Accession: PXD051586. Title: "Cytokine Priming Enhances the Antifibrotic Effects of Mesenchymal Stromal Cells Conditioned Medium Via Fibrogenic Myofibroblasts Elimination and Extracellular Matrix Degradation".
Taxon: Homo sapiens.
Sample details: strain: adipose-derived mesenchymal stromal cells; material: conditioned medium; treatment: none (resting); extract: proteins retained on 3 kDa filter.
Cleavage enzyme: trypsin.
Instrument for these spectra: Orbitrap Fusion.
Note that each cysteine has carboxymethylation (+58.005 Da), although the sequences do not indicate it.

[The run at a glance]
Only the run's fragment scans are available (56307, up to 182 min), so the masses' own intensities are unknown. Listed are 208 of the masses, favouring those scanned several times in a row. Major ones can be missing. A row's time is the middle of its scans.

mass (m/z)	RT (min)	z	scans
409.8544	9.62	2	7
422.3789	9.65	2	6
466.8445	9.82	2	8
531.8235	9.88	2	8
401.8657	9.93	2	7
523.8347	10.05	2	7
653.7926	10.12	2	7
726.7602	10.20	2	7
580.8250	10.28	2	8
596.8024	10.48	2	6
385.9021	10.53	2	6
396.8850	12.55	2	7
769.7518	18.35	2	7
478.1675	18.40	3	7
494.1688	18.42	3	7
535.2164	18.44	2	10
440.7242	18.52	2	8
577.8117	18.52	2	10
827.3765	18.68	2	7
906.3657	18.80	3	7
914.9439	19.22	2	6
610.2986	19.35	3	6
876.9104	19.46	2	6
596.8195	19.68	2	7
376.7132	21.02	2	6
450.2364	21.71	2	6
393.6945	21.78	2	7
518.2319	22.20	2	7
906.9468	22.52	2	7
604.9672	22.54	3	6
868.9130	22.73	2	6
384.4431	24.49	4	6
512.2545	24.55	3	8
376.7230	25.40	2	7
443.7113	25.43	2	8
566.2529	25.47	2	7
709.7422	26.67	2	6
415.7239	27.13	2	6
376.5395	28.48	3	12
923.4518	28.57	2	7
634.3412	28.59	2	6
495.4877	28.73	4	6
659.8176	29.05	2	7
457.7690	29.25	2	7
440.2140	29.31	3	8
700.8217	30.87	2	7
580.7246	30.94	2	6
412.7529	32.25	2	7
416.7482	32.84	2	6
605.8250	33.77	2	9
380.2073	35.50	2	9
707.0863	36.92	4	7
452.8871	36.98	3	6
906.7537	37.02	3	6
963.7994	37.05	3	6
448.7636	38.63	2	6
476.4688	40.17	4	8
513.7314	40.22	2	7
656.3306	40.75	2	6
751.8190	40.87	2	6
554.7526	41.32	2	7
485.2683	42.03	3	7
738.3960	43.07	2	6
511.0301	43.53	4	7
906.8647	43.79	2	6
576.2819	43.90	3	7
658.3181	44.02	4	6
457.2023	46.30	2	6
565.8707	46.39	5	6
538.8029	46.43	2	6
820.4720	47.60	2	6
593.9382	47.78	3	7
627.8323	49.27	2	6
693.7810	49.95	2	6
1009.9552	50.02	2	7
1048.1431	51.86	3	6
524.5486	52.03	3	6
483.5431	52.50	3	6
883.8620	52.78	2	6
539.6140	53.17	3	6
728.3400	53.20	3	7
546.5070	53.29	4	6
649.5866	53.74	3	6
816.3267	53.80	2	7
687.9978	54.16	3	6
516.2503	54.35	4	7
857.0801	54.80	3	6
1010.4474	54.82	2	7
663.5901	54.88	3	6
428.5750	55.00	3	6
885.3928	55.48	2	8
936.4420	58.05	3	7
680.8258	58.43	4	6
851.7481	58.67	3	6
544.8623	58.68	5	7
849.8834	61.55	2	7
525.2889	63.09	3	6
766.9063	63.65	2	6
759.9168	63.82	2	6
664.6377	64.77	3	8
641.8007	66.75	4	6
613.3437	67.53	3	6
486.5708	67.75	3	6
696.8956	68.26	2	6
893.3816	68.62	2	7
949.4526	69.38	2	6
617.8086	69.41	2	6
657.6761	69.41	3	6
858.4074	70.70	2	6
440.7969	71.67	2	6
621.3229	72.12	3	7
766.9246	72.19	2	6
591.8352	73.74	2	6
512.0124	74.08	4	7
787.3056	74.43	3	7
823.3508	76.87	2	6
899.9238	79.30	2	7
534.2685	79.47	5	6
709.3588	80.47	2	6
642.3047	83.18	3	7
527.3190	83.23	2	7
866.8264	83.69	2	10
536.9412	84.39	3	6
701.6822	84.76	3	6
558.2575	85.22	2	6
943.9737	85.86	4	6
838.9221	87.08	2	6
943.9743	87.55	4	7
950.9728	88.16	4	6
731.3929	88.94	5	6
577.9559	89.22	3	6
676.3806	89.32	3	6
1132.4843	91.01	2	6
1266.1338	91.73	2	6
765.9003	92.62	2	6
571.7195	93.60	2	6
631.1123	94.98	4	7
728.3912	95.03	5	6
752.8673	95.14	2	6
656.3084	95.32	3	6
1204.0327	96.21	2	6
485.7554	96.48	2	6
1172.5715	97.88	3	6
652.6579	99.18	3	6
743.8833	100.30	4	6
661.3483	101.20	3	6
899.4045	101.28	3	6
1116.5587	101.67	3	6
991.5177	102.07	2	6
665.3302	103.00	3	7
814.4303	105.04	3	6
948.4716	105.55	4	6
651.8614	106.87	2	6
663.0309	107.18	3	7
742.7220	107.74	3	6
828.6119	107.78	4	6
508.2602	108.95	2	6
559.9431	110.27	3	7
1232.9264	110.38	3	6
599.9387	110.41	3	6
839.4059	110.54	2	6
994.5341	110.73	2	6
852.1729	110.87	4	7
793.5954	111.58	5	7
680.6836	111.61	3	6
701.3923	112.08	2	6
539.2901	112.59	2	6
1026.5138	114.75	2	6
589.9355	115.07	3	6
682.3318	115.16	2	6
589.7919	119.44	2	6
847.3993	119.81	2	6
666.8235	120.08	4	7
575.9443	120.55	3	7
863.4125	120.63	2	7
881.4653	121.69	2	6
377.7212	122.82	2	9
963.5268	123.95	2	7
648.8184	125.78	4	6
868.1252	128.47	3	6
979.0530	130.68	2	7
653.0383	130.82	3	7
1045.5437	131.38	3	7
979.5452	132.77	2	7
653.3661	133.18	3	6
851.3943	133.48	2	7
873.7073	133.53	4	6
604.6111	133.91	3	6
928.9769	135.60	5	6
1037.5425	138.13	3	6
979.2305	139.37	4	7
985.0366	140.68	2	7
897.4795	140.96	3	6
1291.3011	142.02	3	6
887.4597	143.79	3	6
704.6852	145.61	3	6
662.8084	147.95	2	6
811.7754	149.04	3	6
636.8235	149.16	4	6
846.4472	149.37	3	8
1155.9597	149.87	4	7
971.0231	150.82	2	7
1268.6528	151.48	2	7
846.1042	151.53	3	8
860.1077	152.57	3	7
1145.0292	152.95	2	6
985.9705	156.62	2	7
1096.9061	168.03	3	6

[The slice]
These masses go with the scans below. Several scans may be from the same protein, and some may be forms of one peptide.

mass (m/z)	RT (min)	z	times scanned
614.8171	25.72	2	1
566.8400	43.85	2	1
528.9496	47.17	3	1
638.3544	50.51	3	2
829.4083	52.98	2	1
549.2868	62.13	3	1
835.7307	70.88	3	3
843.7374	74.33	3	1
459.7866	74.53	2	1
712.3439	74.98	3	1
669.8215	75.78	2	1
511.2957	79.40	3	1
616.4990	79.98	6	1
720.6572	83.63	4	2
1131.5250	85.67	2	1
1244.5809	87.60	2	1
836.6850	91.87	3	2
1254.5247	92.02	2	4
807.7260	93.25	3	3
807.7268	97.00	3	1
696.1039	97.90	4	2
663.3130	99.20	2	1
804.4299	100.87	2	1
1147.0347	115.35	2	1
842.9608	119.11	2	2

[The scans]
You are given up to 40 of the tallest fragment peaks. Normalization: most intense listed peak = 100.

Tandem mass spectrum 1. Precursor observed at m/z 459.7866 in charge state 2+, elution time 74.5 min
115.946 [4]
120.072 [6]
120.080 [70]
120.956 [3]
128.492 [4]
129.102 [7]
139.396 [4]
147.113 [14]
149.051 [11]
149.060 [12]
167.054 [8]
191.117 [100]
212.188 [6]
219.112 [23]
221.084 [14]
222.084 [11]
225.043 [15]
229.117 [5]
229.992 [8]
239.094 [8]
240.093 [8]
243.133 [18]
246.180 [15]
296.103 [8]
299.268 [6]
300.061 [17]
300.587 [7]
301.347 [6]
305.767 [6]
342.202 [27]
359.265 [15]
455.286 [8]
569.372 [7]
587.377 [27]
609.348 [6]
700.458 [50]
Fragment ions:
147.113 y1 +K
246.180 y2 +V
359.265 y3 +L
587.377 y5 +EV
700.458 y6 +L
219.112 b2 +AF
129.102 y1-H2O
569.372 y5-H2O
191.117 a2
229.117 EV internal
243.133 LE internal
342.202 LEV internal
455.286 LEVL internal
120.080 immonium F
Ranking:
1. AFLEVLVK (0.80)

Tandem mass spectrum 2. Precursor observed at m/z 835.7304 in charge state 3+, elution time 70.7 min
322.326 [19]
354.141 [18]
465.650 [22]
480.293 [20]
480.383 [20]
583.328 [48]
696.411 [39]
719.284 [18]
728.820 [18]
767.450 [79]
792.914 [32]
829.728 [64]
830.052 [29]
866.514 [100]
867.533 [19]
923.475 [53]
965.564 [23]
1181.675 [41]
Fragment ions:
583.328 y5
696.411 y6 +L
767.450 y7 +A
866.514 y8 +V
1181.675 y11 +DTV
792.914 y15++
923.475 y18++ +GGF
354.141 b3-NH3
829.728 parent-H2O+++
830.052 parent-NH3+++
Ranking:
1. QQNCQGGFSSTQDTVVALHALSR (0.90)

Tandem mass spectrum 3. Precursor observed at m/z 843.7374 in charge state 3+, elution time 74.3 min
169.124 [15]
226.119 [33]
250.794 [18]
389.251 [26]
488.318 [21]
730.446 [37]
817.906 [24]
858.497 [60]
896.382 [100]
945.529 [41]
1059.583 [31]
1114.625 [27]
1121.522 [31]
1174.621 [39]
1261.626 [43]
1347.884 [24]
Fragment ions:
389.251 y3 +ITR
488.318 y4 +V
730.446 y6 +EL
858.497 y8 +GA
945.529 y9 +S
1059.583 y10 +N
1174.621 y11 +D
1261.626 y12 +S
896.382 b8
1121.522 b10 +PQ
226.119 PQ internal
Ranking:
1. VHAASWDEPQFSDNSGAELVITR (0.90)

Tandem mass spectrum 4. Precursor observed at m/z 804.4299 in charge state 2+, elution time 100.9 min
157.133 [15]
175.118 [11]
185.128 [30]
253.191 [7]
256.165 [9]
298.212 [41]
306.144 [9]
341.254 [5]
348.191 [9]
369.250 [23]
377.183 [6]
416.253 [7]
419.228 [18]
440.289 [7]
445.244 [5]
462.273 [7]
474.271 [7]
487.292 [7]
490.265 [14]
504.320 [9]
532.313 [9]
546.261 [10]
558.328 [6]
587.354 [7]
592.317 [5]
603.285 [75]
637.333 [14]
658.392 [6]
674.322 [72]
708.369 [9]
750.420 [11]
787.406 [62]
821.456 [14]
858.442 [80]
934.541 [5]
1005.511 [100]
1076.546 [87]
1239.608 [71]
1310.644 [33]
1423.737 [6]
Fragment ions:
175.118 y1 +R
546.261 y4 +NQE
603.285 y5 +G
674.322 y6 +A
787.406 y7 +L
858.442 y8 +A
1005.511 y9 +F
1076.546 y10 +A
1239.608 y11 +Y
1310.644 y12 +A
1423.737 y13 +L
185.128 b2 +AL
298.212 b3 +L
369.250 b4 +A
532.313 b5 +Y
750.420 b7 +AF
821.456 b8 +A
934.541 b9 +L
157.133 a2
341.254 a4
504.320 a5
256.165 ALA internal
306.144 AYA internal
348.191 LAY internal
419.228 LAYA internal
Ranking:
1. ALLAYAFALAGNQER (0.99)

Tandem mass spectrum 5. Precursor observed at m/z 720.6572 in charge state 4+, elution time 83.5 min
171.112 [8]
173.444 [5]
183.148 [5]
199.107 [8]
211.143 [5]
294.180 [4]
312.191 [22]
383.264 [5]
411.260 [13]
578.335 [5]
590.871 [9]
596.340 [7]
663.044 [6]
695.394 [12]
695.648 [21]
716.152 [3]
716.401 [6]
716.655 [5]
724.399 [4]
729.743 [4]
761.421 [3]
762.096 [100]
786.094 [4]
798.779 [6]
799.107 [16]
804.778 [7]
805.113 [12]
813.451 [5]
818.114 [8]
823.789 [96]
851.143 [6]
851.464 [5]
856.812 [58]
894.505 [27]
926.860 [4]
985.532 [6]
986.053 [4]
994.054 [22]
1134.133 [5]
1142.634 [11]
Fragment ions: -
Ranking: unassigned

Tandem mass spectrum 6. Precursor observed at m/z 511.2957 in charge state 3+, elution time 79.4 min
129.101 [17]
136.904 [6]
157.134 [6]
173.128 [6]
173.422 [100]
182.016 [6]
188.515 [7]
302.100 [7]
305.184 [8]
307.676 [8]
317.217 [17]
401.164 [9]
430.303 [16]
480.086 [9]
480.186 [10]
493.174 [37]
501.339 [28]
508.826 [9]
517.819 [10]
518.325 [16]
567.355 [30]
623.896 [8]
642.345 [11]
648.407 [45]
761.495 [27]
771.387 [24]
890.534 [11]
Fragment ions:
317.217 y3 +GIK
430.303 y4 +I
501.339 y5 +A
648.407 y6 +F
761.495 y7 +L
890.534 y8 +E
642.345 b6
771.387 b7 +E
129.101 y1-H2O
302.100 DEG internal
401.164 DEGV internal
Ranking:
1. LKDEGVELFAIGIK (0.90)

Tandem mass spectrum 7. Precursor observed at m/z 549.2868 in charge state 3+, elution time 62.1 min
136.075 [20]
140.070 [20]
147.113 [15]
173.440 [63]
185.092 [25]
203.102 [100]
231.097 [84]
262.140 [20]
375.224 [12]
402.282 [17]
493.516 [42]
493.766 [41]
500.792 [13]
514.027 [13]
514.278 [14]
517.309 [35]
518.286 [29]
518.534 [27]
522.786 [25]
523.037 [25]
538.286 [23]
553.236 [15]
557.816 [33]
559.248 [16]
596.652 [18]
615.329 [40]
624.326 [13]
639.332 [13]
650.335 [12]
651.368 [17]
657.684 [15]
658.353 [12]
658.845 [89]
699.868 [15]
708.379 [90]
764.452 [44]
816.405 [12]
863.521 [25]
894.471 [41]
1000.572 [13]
Fragment ions:
147.113 y1 +K
262.140 y2 +D
375.224 y3 +L
538.286 y4 +Y
651.368 y5 +I
764.452 y6 +L
863.521 y7 +V
1000.572 y8 +H
500.792 y8++
557.816 y9++ +N
615.329 y10++ +N(+0.98)
658.845 y11++ +S
708.379 y12++ +V
231.097 b2 +TE
650.335 y11-NH3++
699.868 y12-NH3++
203.102 a2
136.075 immonium Y
Ranking:
1. TEVSN(+0.98)NHVLIYLDK (0.80)
2. TEVSNN(+0.98)HVLIYLDK (0.15)
Positional isomers that this scan does not fully resolve.

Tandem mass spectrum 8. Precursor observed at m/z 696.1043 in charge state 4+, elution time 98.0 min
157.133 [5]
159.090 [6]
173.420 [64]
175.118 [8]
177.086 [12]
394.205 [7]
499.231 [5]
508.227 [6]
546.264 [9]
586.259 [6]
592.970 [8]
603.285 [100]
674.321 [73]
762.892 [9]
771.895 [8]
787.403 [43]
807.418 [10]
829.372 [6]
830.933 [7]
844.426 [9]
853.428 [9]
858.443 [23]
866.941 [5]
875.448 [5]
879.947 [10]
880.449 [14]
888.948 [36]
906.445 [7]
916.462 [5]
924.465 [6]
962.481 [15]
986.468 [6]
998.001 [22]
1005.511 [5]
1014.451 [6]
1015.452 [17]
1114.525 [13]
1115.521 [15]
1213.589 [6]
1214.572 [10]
Relative to scan 4, this peptide measures about 1173.54 Da heavier. Recurring here: that scan's y1, y4, y5, y6, y7, y8 and y9.
Fragment ions:
175.118 y1 +R
546.264 y4 +NQE
603.285 y5 +G
674.321 y6 +A
787.403 y7 +L
394.205 y7++
858.443 y8 +A
1005.511 y9 +F
771.895 b15++
853.428 b16++ +Y
888.948 b17++ +A
592.970 b17+++
962.481 b18++ +F
998.001 b19++ +A
586.259 y5-NH3
762.892 b15-H2O++
844.426 b16-H2O++
879.947 b17-H2O++
880.449 b17-H2O++ 13C
Ranking:
1. EGSQGSHVYTKALLAYAFALAGNQER (0.90)

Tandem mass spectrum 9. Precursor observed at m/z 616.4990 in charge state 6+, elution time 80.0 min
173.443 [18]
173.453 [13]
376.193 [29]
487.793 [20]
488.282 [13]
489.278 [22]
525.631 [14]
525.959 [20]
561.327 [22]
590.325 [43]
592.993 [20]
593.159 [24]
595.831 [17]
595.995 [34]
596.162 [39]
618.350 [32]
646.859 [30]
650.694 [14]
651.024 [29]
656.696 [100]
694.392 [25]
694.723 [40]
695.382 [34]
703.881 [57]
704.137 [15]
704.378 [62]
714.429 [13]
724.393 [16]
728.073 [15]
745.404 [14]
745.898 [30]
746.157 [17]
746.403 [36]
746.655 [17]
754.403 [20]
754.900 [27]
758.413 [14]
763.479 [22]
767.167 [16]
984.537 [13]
Fragment ions: -
Ranking: unassigned

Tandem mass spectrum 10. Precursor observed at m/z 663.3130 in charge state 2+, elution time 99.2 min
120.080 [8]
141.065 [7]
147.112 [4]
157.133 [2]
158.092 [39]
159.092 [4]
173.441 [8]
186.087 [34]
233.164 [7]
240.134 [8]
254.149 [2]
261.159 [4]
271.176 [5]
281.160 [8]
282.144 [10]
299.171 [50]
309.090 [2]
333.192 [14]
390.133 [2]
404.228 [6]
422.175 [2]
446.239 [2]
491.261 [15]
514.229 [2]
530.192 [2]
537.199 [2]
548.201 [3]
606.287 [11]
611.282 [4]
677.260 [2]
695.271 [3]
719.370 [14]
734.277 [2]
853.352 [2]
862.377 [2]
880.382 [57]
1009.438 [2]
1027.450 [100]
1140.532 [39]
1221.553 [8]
Fragment ions:
147.112 y1 +K
333.192 y2 +W
404.228 y3 +A
491.261 y4 +S
606.287 y5 +D
719.370 y6 +L
880.382 y7 +C
1027.450 y8 +F
514.229 y8++
1140.532 y9 +L
186.087 b2 +NA
299.171 b3 +L
446.239 b4 +F
862.377 y7-H2O
1009.438 y8-H2O
281.160 b3-H2O
282.144 b3-NH3
158.092 a2
271.176 a3
233.164 LF-CO internal
261.159 LF internal
309.090 FC internal
390.133 CLD internal
422.175 LFC internal
537.199 FCLD internal
120.080 immonium F
159.092 immonium W
Ranking:
1. NALFCLDSAWK (0.99)

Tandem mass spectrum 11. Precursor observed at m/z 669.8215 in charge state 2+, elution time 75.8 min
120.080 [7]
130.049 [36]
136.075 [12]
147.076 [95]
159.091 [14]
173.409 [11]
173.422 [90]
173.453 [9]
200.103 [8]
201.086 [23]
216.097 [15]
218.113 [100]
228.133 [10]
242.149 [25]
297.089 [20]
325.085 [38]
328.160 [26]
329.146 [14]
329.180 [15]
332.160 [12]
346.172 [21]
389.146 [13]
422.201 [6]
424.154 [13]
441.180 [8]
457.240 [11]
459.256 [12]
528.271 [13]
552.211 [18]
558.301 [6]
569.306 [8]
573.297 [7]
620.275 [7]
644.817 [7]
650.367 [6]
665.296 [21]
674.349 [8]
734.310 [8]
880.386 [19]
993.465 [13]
Fragment ions:
147.076 y1 +Q
218.113 y2 +A
346.172 y3 +Q
459.256 y4 +I
674.349 y6 +SQ
325.085 b2 +YC
424.154 b3 +V
552.211 b4 +Q
665.296 b5 +L
880.386 b7 +SQ
993.465 b8 +I
130.049 y1-NH3
200.103 y2-H2O
201.086 y2-NH3
328.160 y3-H2O
329.146 y3-NH3
297.089 a2
216.097 SQ internal
228.133 VQ internal
242.149 QL internal
329.180 QLS internal
389.146 CVQ internal
457.240 QLSQ internal
136.075 immonium Y
Ranking:
1. YCVQLSQIQAQ (0.99)

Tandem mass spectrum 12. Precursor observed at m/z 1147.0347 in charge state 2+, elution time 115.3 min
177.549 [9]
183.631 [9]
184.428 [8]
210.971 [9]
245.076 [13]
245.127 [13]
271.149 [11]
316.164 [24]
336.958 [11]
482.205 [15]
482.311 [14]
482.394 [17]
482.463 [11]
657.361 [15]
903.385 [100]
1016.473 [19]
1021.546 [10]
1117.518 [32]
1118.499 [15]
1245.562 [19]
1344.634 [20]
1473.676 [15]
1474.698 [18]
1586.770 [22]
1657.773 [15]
Fragment ions:
903.385 y8
1016.473 y9 +L
1117.518 y10 +T
1245.562 y11 +Q
1344.634 y12 +V
1473.676 y13 +E
1586.770 y14 +L
245.076 b2 +DE
245.127 FP internal
316.164 PFA internal
657.361 PFALEV internal
Ranking:
1. DEFPFALEVQTLPQTCDGPK (0.90)

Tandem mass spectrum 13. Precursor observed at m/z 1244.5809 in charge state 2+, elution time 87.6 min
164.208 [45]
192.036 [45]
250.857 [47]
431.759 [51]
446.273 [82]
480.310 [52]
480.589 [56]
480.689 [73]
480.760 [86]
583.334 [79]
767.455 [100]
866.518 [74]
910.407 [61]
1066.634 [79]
Relative to scan 2, the neutral mass is about 17.02 Da lighter. The peaks in common include that scan's y5, y7 and y8.
Fragment ions:
446.273 y4
583.334 y5 +H
767.455 y7 +AL
866.518 y8 +V
1066.634 y10 +TV
Ranking:
1. (-17.03)-QQNCQGGFSSTQDTVVALHALSR (0.60)

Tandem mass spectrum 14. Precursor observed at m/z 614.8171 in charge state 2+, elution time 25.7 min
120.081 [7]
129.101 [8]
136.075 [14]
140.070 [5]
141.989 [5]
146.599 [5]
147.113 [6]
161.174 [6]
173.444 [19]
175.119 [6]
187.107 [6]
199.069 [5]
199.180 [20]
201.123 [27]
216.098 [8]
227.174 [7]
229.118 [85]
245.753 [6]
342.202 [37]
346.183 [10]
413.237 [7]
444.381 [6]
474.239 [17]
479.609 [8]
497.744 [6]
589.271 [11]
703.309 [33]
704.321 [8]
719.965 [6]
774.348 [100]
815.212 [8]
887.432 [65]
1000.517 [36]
Fragment ions:
175.119 y1 +R
346.183 y3 +GN
474.239 y4 +Q
589.271 y5 +D
703.309 y6 +N
774.348 y7 +A
887.432 y8 +I
1000.517 y9 +I
229.118 b2 +VE
342.202 b3 +I
201.123 a2
199.180 II-CO internal
227.174 II internal
Ranking:
1. VEIIANDQGNR (0.99)

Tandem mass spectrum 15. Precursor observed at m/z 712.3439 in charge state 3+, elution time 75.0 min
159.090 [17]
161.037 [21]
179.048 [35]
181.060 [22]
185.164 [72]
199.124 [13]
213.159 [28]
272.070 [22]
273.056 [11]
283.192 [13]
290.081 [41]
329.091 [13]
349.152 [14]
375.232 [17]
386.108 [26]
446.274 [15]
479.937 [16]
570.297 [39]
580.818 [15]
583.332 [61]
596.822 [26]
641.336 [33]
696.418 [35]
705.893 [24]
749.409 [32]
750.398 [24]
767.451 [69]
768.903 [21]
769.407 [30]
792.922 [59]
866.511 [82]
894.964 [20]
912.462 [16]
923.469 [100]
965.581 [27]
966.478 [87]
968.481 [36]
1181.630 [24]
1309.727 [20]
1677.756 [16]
Compared with scan 2, the neutral mass is about 370.16 Da lighter. Recurring here: that scan's y5, y6, y7, y8, y15++ and y18++.
Fragment ions:
375.232 y3 +LSR
446.274 y4 +A
583.332 y5 +H
696.418 y6 +L
767.451 y7 +A
866.511 y8 +V
965.581 y9 +V
1309.727 y12 +QDT
705.893 y13++ +T
749.409 y14++ +S
792.922 y15++ +S
894.964 y17++ +GF
923.469 y18++ +G
290.081 b2 +CQ
272.070 b2-H2O
273.056 b2-NH3
329.091 b3-H2O
386.108 b4-H2O
349.152 GGFS internal
Ranking:
1. CQGGFSSTQDTVVALHALSR (0.99)

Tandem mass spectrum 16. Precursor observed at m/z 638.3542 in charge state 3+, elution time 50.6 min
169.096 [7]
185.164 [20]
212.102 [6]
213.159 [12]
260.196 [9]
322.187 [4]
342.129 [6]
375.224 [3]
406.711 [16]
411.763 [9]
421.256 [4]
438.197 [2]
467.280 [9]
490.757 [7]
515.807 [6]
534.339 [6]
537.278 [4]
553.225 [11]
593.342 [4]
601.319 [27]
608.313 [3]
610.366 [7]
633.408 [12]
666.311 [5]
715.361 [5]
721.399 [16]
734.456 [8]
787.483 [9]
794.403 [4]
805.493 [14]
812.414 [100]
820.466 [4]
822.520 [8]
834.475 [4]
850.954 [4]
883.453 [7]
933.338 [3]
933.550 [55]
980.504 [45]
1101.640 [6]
Fragment ions:
260.196 y2 +LK
375.224 y3 +D
601.319 y5 +PE
715.361 y6 +N
812.414 y7 +P
406.711 y7++
883.453 y8 +A
980.504 y9 +P
490.757 y9++
794.403 y15++
850.954 y16++ +L
213.159 b2 +VI
534.339 b5 +LAH
633.408 b6 +V
734.456 b7 +T
805.493 b8 +A
933.550 b9 +Q
467.280 b9++
515.807 b10++ +P
1101.640 b11 +A
787.483 b8-H2O
185.164 a2
169.096 PA internal
212.102 PN internal
322.187 LAH internal
342.129 PED internal
421.256 LAHV internal
438.197 PNPE internal
553.225 PNPED internal
666.311 PNPEDL internal
Ranking:
1. VILAHVTAQPAPNPEDLK (0.99)

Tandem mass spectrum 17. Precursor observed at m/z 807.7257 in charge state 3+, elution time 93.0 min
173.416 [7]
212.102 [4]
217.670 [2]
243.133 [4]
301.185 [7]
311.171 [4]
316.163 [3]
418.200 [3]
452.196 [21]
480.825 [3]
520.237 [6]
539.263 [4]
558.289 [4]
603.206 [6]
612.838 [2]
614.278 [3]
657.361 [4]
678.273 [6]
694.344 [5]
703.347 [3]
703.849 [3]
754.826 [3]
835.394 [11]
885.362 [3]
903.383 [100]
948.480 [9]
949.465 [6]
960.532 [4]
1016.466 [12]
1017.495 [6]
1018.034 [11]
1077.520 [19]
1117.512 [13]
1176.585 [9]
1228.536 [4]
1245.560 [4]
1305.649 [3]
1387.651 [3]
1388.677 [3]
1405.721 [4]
Compared with scan 12, the neutral mass is about 128.10 Da heavier. Recurring here: that scan's y8, y9, y10 and y11.
Fragment ions:
301.185 y3 +GPK
678.273 y6 +TCD
903.383 y8 +PQ
452.196 y8++
1016.466 y9 +L
1117.512 y10 +T
1245.560 y11 +Q
520.237 b4
835.394 b7 +PFA
418.200 b7++
948.480 b8 +L
1077.520 b9 +E
539.263 b9++
1176.585 b10 +V
703.347 b12++ +QT
1228.536 y11-NH3
614.278 y11-H2O++
1388.677 b12-NH3
694.344 b12-H2O++
243.133 LE internal
316.163 PFA internal
558.289 PFALE internal
603.206 PQTCD internal
657.361 PFALEV internal
703.849 b12++ 13C
Ranking:
1. KDEFPFALEVQTLPQTCDGPK (0.99)

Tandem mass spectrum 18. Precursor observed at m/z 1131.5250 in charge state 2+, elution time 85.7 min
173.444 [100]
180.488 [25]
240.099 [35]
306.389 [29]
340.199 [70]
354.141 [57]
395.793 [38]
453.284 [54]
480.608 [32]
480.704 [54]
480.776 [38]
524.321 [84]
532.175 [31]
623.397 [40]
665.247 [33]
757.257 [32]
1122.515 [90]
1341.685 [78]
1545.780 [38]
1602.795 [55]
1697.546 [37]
Relative to scan 2, this peptide measures about 243.13 Da lighter. Shifted by that mass: scan 2's y5 to 340.199 (y3 here), y6 to 453.284 (y4 here), y7 to 524.321 (y5 here).
Fragment ions:
340.199 y3 +HAL
453.284 y4 +L
524.321 y5 +A
623.397 y6 +V
1341.685 y13
1545.780 y15 +GF
1602.795 y16 +G
532.175 b4
240.099 b2-NH3
354.141 b3-NH3
757.257 b7-NH3
1122.515 parent-H2O++
Ranking:
1. QQNCQGGFSSTQDTVVALHAL (0.90)

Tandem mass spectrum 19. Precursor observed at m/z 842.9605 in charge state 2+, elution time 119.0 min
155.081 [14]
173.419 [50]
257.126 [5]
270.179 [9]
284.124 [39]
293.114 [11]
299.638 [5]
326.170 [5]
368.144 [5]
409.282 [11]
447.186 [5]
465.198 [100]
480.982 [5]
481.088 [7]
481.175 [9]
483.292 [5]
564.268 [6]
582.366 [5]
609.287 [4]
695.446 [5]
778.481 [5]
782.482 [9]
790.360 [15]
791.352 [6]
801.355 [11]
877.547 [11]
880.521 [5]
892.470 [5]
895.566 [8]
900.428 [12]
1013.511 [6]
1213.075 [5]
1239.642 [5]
Fragment ions:
368.144 y3 +GEY
465.198 y4 +P
564.268 y5 +V
790.360 y7 +PE
695.446 b6
782.482 b7 +S
895.566 b8 +L
293.114 y2-H2O
447.186 y4-H2O
877.547 b8-H2O
155.081 PG internal
257.126 QQ internal
284.124 PGE internal
326.170 PEV internal
483.292 LLQQ internal
609.287 PEVPGE internal
Ranking:
1. LLLQQVSLPEVPGEY (0.90)

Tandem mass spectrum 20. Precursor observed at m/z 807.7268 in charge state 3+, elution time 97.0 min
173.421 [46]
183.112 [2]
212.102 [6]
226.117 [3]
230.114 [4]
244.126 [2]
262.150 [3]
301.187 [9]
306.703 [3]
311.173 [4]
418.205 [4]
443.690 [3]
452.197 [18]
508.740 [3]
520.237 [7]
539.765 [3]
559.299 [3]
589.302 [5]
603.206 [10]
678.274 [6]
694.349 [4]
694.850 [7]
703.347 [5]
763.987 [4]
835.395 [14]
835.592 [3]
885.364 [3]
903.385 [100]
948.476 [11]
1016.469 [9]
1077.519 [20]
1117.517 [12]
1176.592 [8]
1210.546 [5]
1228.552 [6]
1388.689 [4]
Same precursor as scan 17, but 4 min later. Recurring here: that scan's b10, b12++, y3, y6, y8, y8++, y9 and y10.
Fragment ions:
301.187 y3 +GPK
678.274 y6 +TCD
903.385 y8 +PQ
452.197 y8++
1016.469 y9 +L
508.740 y9++
1117.517 y10 +T
244.126 b2 +KD
520.237 b4 +EF
835.395 b7 +PFA
418.205 b7++
948.476 b8 +L
1077.519 b9 +E
1176.592 b10 +V
703.347 b12++ +QT
885.364 y8-H2O
443.690 y8-NH3++
1228.552 y11-NH3
226.117 b2-H2O
1388.689 b12-NH3
694.349 b12-H2O++
694.850 b12-NH3++
212.102 QT-H2O internal
230.114 QT internal
603.206 PQTCD internal
Ranking:
1. KDEFPFALEVQTLPQTCDGPK (0.99)

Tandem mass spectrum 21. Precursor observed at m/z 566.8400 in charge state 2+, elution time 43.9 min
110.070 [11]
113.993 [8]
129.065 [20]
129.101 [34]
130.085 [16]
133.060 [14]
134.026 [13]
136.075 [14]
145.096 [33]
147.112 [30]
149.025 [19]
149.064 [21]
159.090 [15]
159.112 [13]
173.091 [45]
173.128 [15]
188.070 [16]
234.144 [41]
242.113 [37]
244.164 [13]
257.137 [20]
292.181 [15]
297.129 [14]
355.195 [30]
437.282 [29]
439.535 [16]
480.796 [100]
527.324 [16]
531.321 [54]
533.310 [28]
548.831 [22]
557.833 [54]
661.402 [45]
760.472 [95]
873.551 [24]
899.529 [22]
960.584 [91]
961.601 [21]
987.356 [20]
Fragment ions:
147.112 y1 +K
234.144 y2 +S
533.310 y4 +WI
661.402 y5 +K
760.472 y6 +V
873.551 y7 +I
437.282 y7++
960.584 y8 +S
480.796 y8++
531.321 y9++ +T
173.091 b2 +AT
899.529 b8
129.101 y1-H2O
130.085 y1-NH3
242.113 b3-H2O
355.195 b4-H2O
292.181 b6-NH3++
145.096 a2
557.833 parent-H2O++
159.090 immonium W
Ranking:
1. ATSIVKWISK (0.99)

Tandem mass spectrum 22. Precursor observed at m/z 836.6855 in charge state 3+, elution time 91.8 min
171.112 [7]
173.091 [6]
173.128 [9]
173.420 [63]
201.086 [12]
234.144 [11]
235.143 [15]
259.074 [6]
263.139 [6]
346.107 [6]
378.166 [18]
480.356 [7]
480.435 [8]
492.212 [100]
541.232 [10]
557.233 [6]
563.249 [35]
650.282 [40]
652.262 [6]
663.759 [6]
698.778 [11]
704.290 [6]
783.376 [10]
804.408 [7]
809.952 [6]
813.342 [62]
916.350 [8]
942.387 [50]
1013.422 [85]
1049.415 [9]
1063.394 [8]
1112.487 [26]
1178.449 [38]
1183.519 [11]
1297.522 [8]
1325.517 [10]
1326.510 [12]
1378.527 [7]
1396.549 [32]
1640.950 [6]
Fragment ions:
234.144 y2 +SK
492.212 y4 +PC
563.249 y5 +A
650.282 y6 +S
813.342 y7 +Y
942.387 y8 +E
1013.422 y9 +A
1112.487 y10 +V
1183.519 y11 +A
263.139 b2 +VY
378.166 b3 +D
541.232 b4 +Y
704.290 b5 +Y
1049.415 b8 +ETD
1178.449 b9 +E
1325.517 b10 +F
1396.549 b11 +A
235.143 a2
1297.522 a10
171.112 AV internal
173.091 AE-CO internal
201.086 AE internal
259.074 PC internal
346.107 PCS internal
1326.510 b10 13C
Ranking:
1. VYDYYETDEFAVAEYSAPCSK (0.99)

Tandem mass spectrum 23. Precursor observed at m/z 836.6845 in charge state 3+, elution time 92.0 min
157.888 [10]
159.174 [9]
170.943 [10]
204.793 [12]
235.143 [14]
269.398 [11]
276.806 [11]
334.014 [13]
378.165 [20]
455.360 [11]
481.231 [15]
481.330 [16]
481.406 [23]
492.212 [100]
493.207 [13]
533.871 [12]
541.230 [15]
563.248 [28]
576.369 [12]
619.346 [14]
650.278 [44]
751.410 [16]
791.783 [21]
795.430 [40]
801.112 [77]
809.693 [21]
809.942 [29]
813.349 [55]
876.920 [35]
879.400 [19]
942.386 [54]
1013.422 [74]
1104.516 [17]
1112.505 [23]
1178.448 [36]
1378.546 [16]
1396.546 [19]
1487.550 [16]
Same precursor as scan 22 and at about the same time. The peaks in common include scan 22's b11, y4, y5, y6, y7, y8, y9 and y10.
Fragment ions:
492.212 y4
563.248 y5 +A
650.278 y6 +S
813.349 y7 +Y
942.386 y8 +E
1013.422 y9 +A
1112.505 y10 +V
378.165 b3 +VYD
541.230 b4 +Y
1178.448 b9
1396.546 b11 +FA
1378.546 b11-H2O
235.143 a2
Ranking:
1. VYDYYETDEFAVAEYSAPCSK (0.99)

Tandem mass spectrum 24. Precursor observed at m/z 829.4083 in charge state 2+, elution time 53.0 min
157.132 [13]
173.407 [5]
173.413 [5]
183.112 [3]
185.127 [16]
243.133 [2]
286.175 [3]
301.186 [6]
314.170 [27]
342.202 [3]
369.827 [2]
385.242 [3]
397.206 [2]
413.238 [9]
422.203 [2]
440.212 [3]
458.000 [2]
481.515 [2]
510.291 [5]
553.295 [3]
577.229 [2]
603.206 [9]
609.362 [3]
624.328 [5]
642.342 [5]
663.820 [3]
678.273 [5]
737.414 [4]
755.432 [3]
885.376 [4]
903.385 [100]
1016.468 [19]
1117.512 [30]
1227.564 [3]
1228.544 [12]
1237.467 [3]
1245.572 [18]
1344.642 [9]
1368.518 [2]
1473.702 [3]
Against scan 12, the neutral mass is about 635.25 Da lighter. The peaks in common include that scan's y8, y9, y10, y11 and y12.
Fragment ions:
301.186 y3 +GPK
577.229 y5 +CD
678.273 y6 +T
903.385 y8 +PQ
1016.468 y9 +L
1117.512 y10 +T
1245.572 y11 +Q
1344.642 y12 +V
185.127 b2 +AL
314.170 b3 +E
413.238 b4 +V
642.342 b6 +QT
755.432 b7 +L
885.376 y8-H2O
1227.564 y11-H2O
1228.544 y11-NH3
663.820 y12-H2O++
624.328 b6-H2O
737.414 b7-H2O
157.132 a2
286.175 a3
385.242 a4
243.133 LE internal
342.202 LEV internal
603.206 PQTCD internal
Ranking:
1. ALEVQTLPQTCDGPK (0.99)

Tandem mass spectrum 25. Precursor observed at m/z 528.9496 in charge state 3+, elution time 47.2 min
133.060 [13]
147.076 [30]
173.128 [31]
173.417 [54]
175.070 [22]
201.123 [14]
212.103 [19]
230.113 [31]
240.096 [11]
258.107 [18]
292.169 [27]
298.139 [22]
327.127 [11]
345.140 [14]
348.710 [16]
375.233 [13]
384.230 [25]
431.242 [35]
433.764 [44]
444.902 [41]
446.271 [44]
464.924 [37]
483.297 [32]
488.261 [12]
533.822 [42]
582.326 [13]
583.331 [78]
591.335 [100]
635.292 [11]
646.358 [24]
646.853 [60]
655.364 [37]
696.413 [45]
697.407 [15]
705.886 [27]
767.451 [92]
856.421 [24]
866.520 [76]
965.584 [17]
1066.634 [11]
Compared with scan 15, this peptide measures about 550.18 Da lighter. The peaks in common include scan 15's y3, y4, y5, y6, y7, y8, y9 and y13++.
Fragment ions:
375.233 y3 +LSR
446.271 y4 +A
583.331 y5 +H
292.169 y5++
696.413 y6 +L
348.710 y6++
767.451 y7 +A
384.230 y7++
866.520 y8 +V
433.764 y8++
965.584 y9 +V
483.297 y9++
1066.634 y10 +T
533.822 y10++
591.335 y11++ +D
655.364 y12++ +Q
705.886 y13++ +T
175.070 b2 +SS
582.326 y11-H2O++
646.358 y12-H2O++
646.853 y12-NH3++
258.107 b3-H2O
147.076 a2
173.128 TV-CO internal
201.123 TV internal
212.103 TQ-H2O internal
230.113 TQ internal
327.127 TQD-H2O internal
345.140 TQD internal
Ranking:
1. SSTQDTVVALHALSR (0.99)

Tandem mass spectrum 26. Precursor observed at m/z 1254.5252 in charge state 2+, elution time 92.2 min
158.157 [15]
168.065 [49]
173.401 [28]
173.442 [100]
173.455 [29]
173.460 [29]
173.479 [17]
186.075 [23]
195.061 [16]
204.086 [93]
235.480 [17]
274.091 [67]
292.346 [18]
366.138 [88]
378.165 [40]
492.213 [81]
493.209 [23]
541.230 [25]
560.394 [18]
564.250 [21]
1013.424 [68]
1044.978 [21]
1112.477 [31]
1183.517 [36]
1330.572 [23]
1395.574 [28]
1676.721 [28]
The same neutral mass as scan 22, at another charge and at about the same time. Shared peaks include scan 22's b3, b4, y4, y9, y10 and y11.
Fragment ions:
492.213 y4
1013.424 y9
1112.477 y10 +V
1183.517 y11 +A
1330.572 y12 +F
378.165 b3 +VYD
541.230 b4 +Y
Ranking:
1. VYDYYETDEFAVAEYSAPCSK (0.90)

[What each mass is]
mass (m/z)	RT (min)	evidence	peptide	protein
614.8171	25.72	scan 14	VEIIANDQGNR	HSPA8 (or a close relative)
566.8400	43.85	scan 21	ATSIVKWISK	A2M of Bos taurus, a contaminant
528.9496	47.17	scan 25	SSTQDTVVALHALSR	A2M of Bos taurus, a contaminant
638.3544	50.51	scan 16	VILAHVTAQPAPNPEDLK	A2M of Bos taurus, a contaminant
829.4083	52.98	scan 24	ALEVQTLPQTCDGPK	A2M of Bos taurus, a contaminant
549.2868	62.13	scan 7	TEVSN(+0.98)NHVLIYLDK (site uncertain)	A2M of Bos taurus, a contaminant
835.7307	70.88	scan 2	QQNCQGGFSSTQDTVVALHALSR	A2M of Bos taurus, a contaminant
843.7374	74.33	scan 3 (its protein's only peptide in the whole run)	VHAASWDEPQFSDNSGAELVITR	SVEP1 (rests on one peptide)
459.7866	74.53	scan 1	AFLEVLVK (uncertain)	COL12A1, if the peptide is right
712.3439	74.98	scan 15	CQGGFSSTQDTVVALHALSR	A2M of Bos taurus, a contaminant
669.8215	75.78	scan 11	YCVQLSQIQAQ	KRT10 (or a close relative), a contaminant
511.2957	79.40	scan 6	LKDEGVELFAIGIK	COL12A1
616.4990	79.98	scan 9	unknown	-
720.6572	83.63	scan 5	unknown	-
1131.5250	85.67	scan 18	QQNCQGGFSSTQDTVVALHAL	A2M of Bos taurus, a contaminant
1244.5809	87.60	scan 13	(-17.03)-QQNCQGGFSSTQDTVVALHALSR (uncertain)	A2M of Bos taurus, a contaminant, if the peptide is right
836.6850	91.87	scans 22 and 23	VYDYYETDEFAVAEYSAPCSK	A2M of Bos taurus, a contaminant
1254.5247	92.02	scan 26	VYDYYETDEFAVAEYSAPCSK	A2M of Bos taurus, a contaminant
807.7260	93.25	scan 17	KDEFPFALEVQTLPQTCDGPK	A2M of Bos taurus, a contaminant
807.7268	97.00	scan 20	KDEFPFALEVQTLPQTCDGPK	A2M of Bos taurus, a contaminant
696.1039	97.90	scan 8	EGSQGSHVYTKALLAYAFALAGNQER	A2M of Bos taurus, a contaminant
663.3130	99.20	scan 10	NALFCLDSAWK	A2M of Bos taurus, a contaminant
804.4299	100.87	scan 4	ALLAYAFALAGNQER	A2M of Bos taurus, a contaminant
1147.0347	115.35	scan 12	DEFPFALEVQTLPQTCDGPK	A2M of Bos taurus, a contaminant
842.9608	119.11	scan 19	LLLQQVSLPEVPGEY	A2M of Bos taurus, a contaminant

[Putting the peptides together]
- Scans 2, 4, 7, 8, 10, 12, 15, 16, 17, 18, 19, 20, 21, 22, 23, 24, 25 and 26: 15 peptides of Alpha-2-macroglobulin (A2M, Q7SIH1, Bos taurus), a common contaminant. These scans cover residues 1160-1170, 1174-1199, 1249-1266, 1268-1300, 1335-1349, 1373-1393, 1444-1457 and 1485-1505 of its 1510 residues. Scan 13 may belong here too.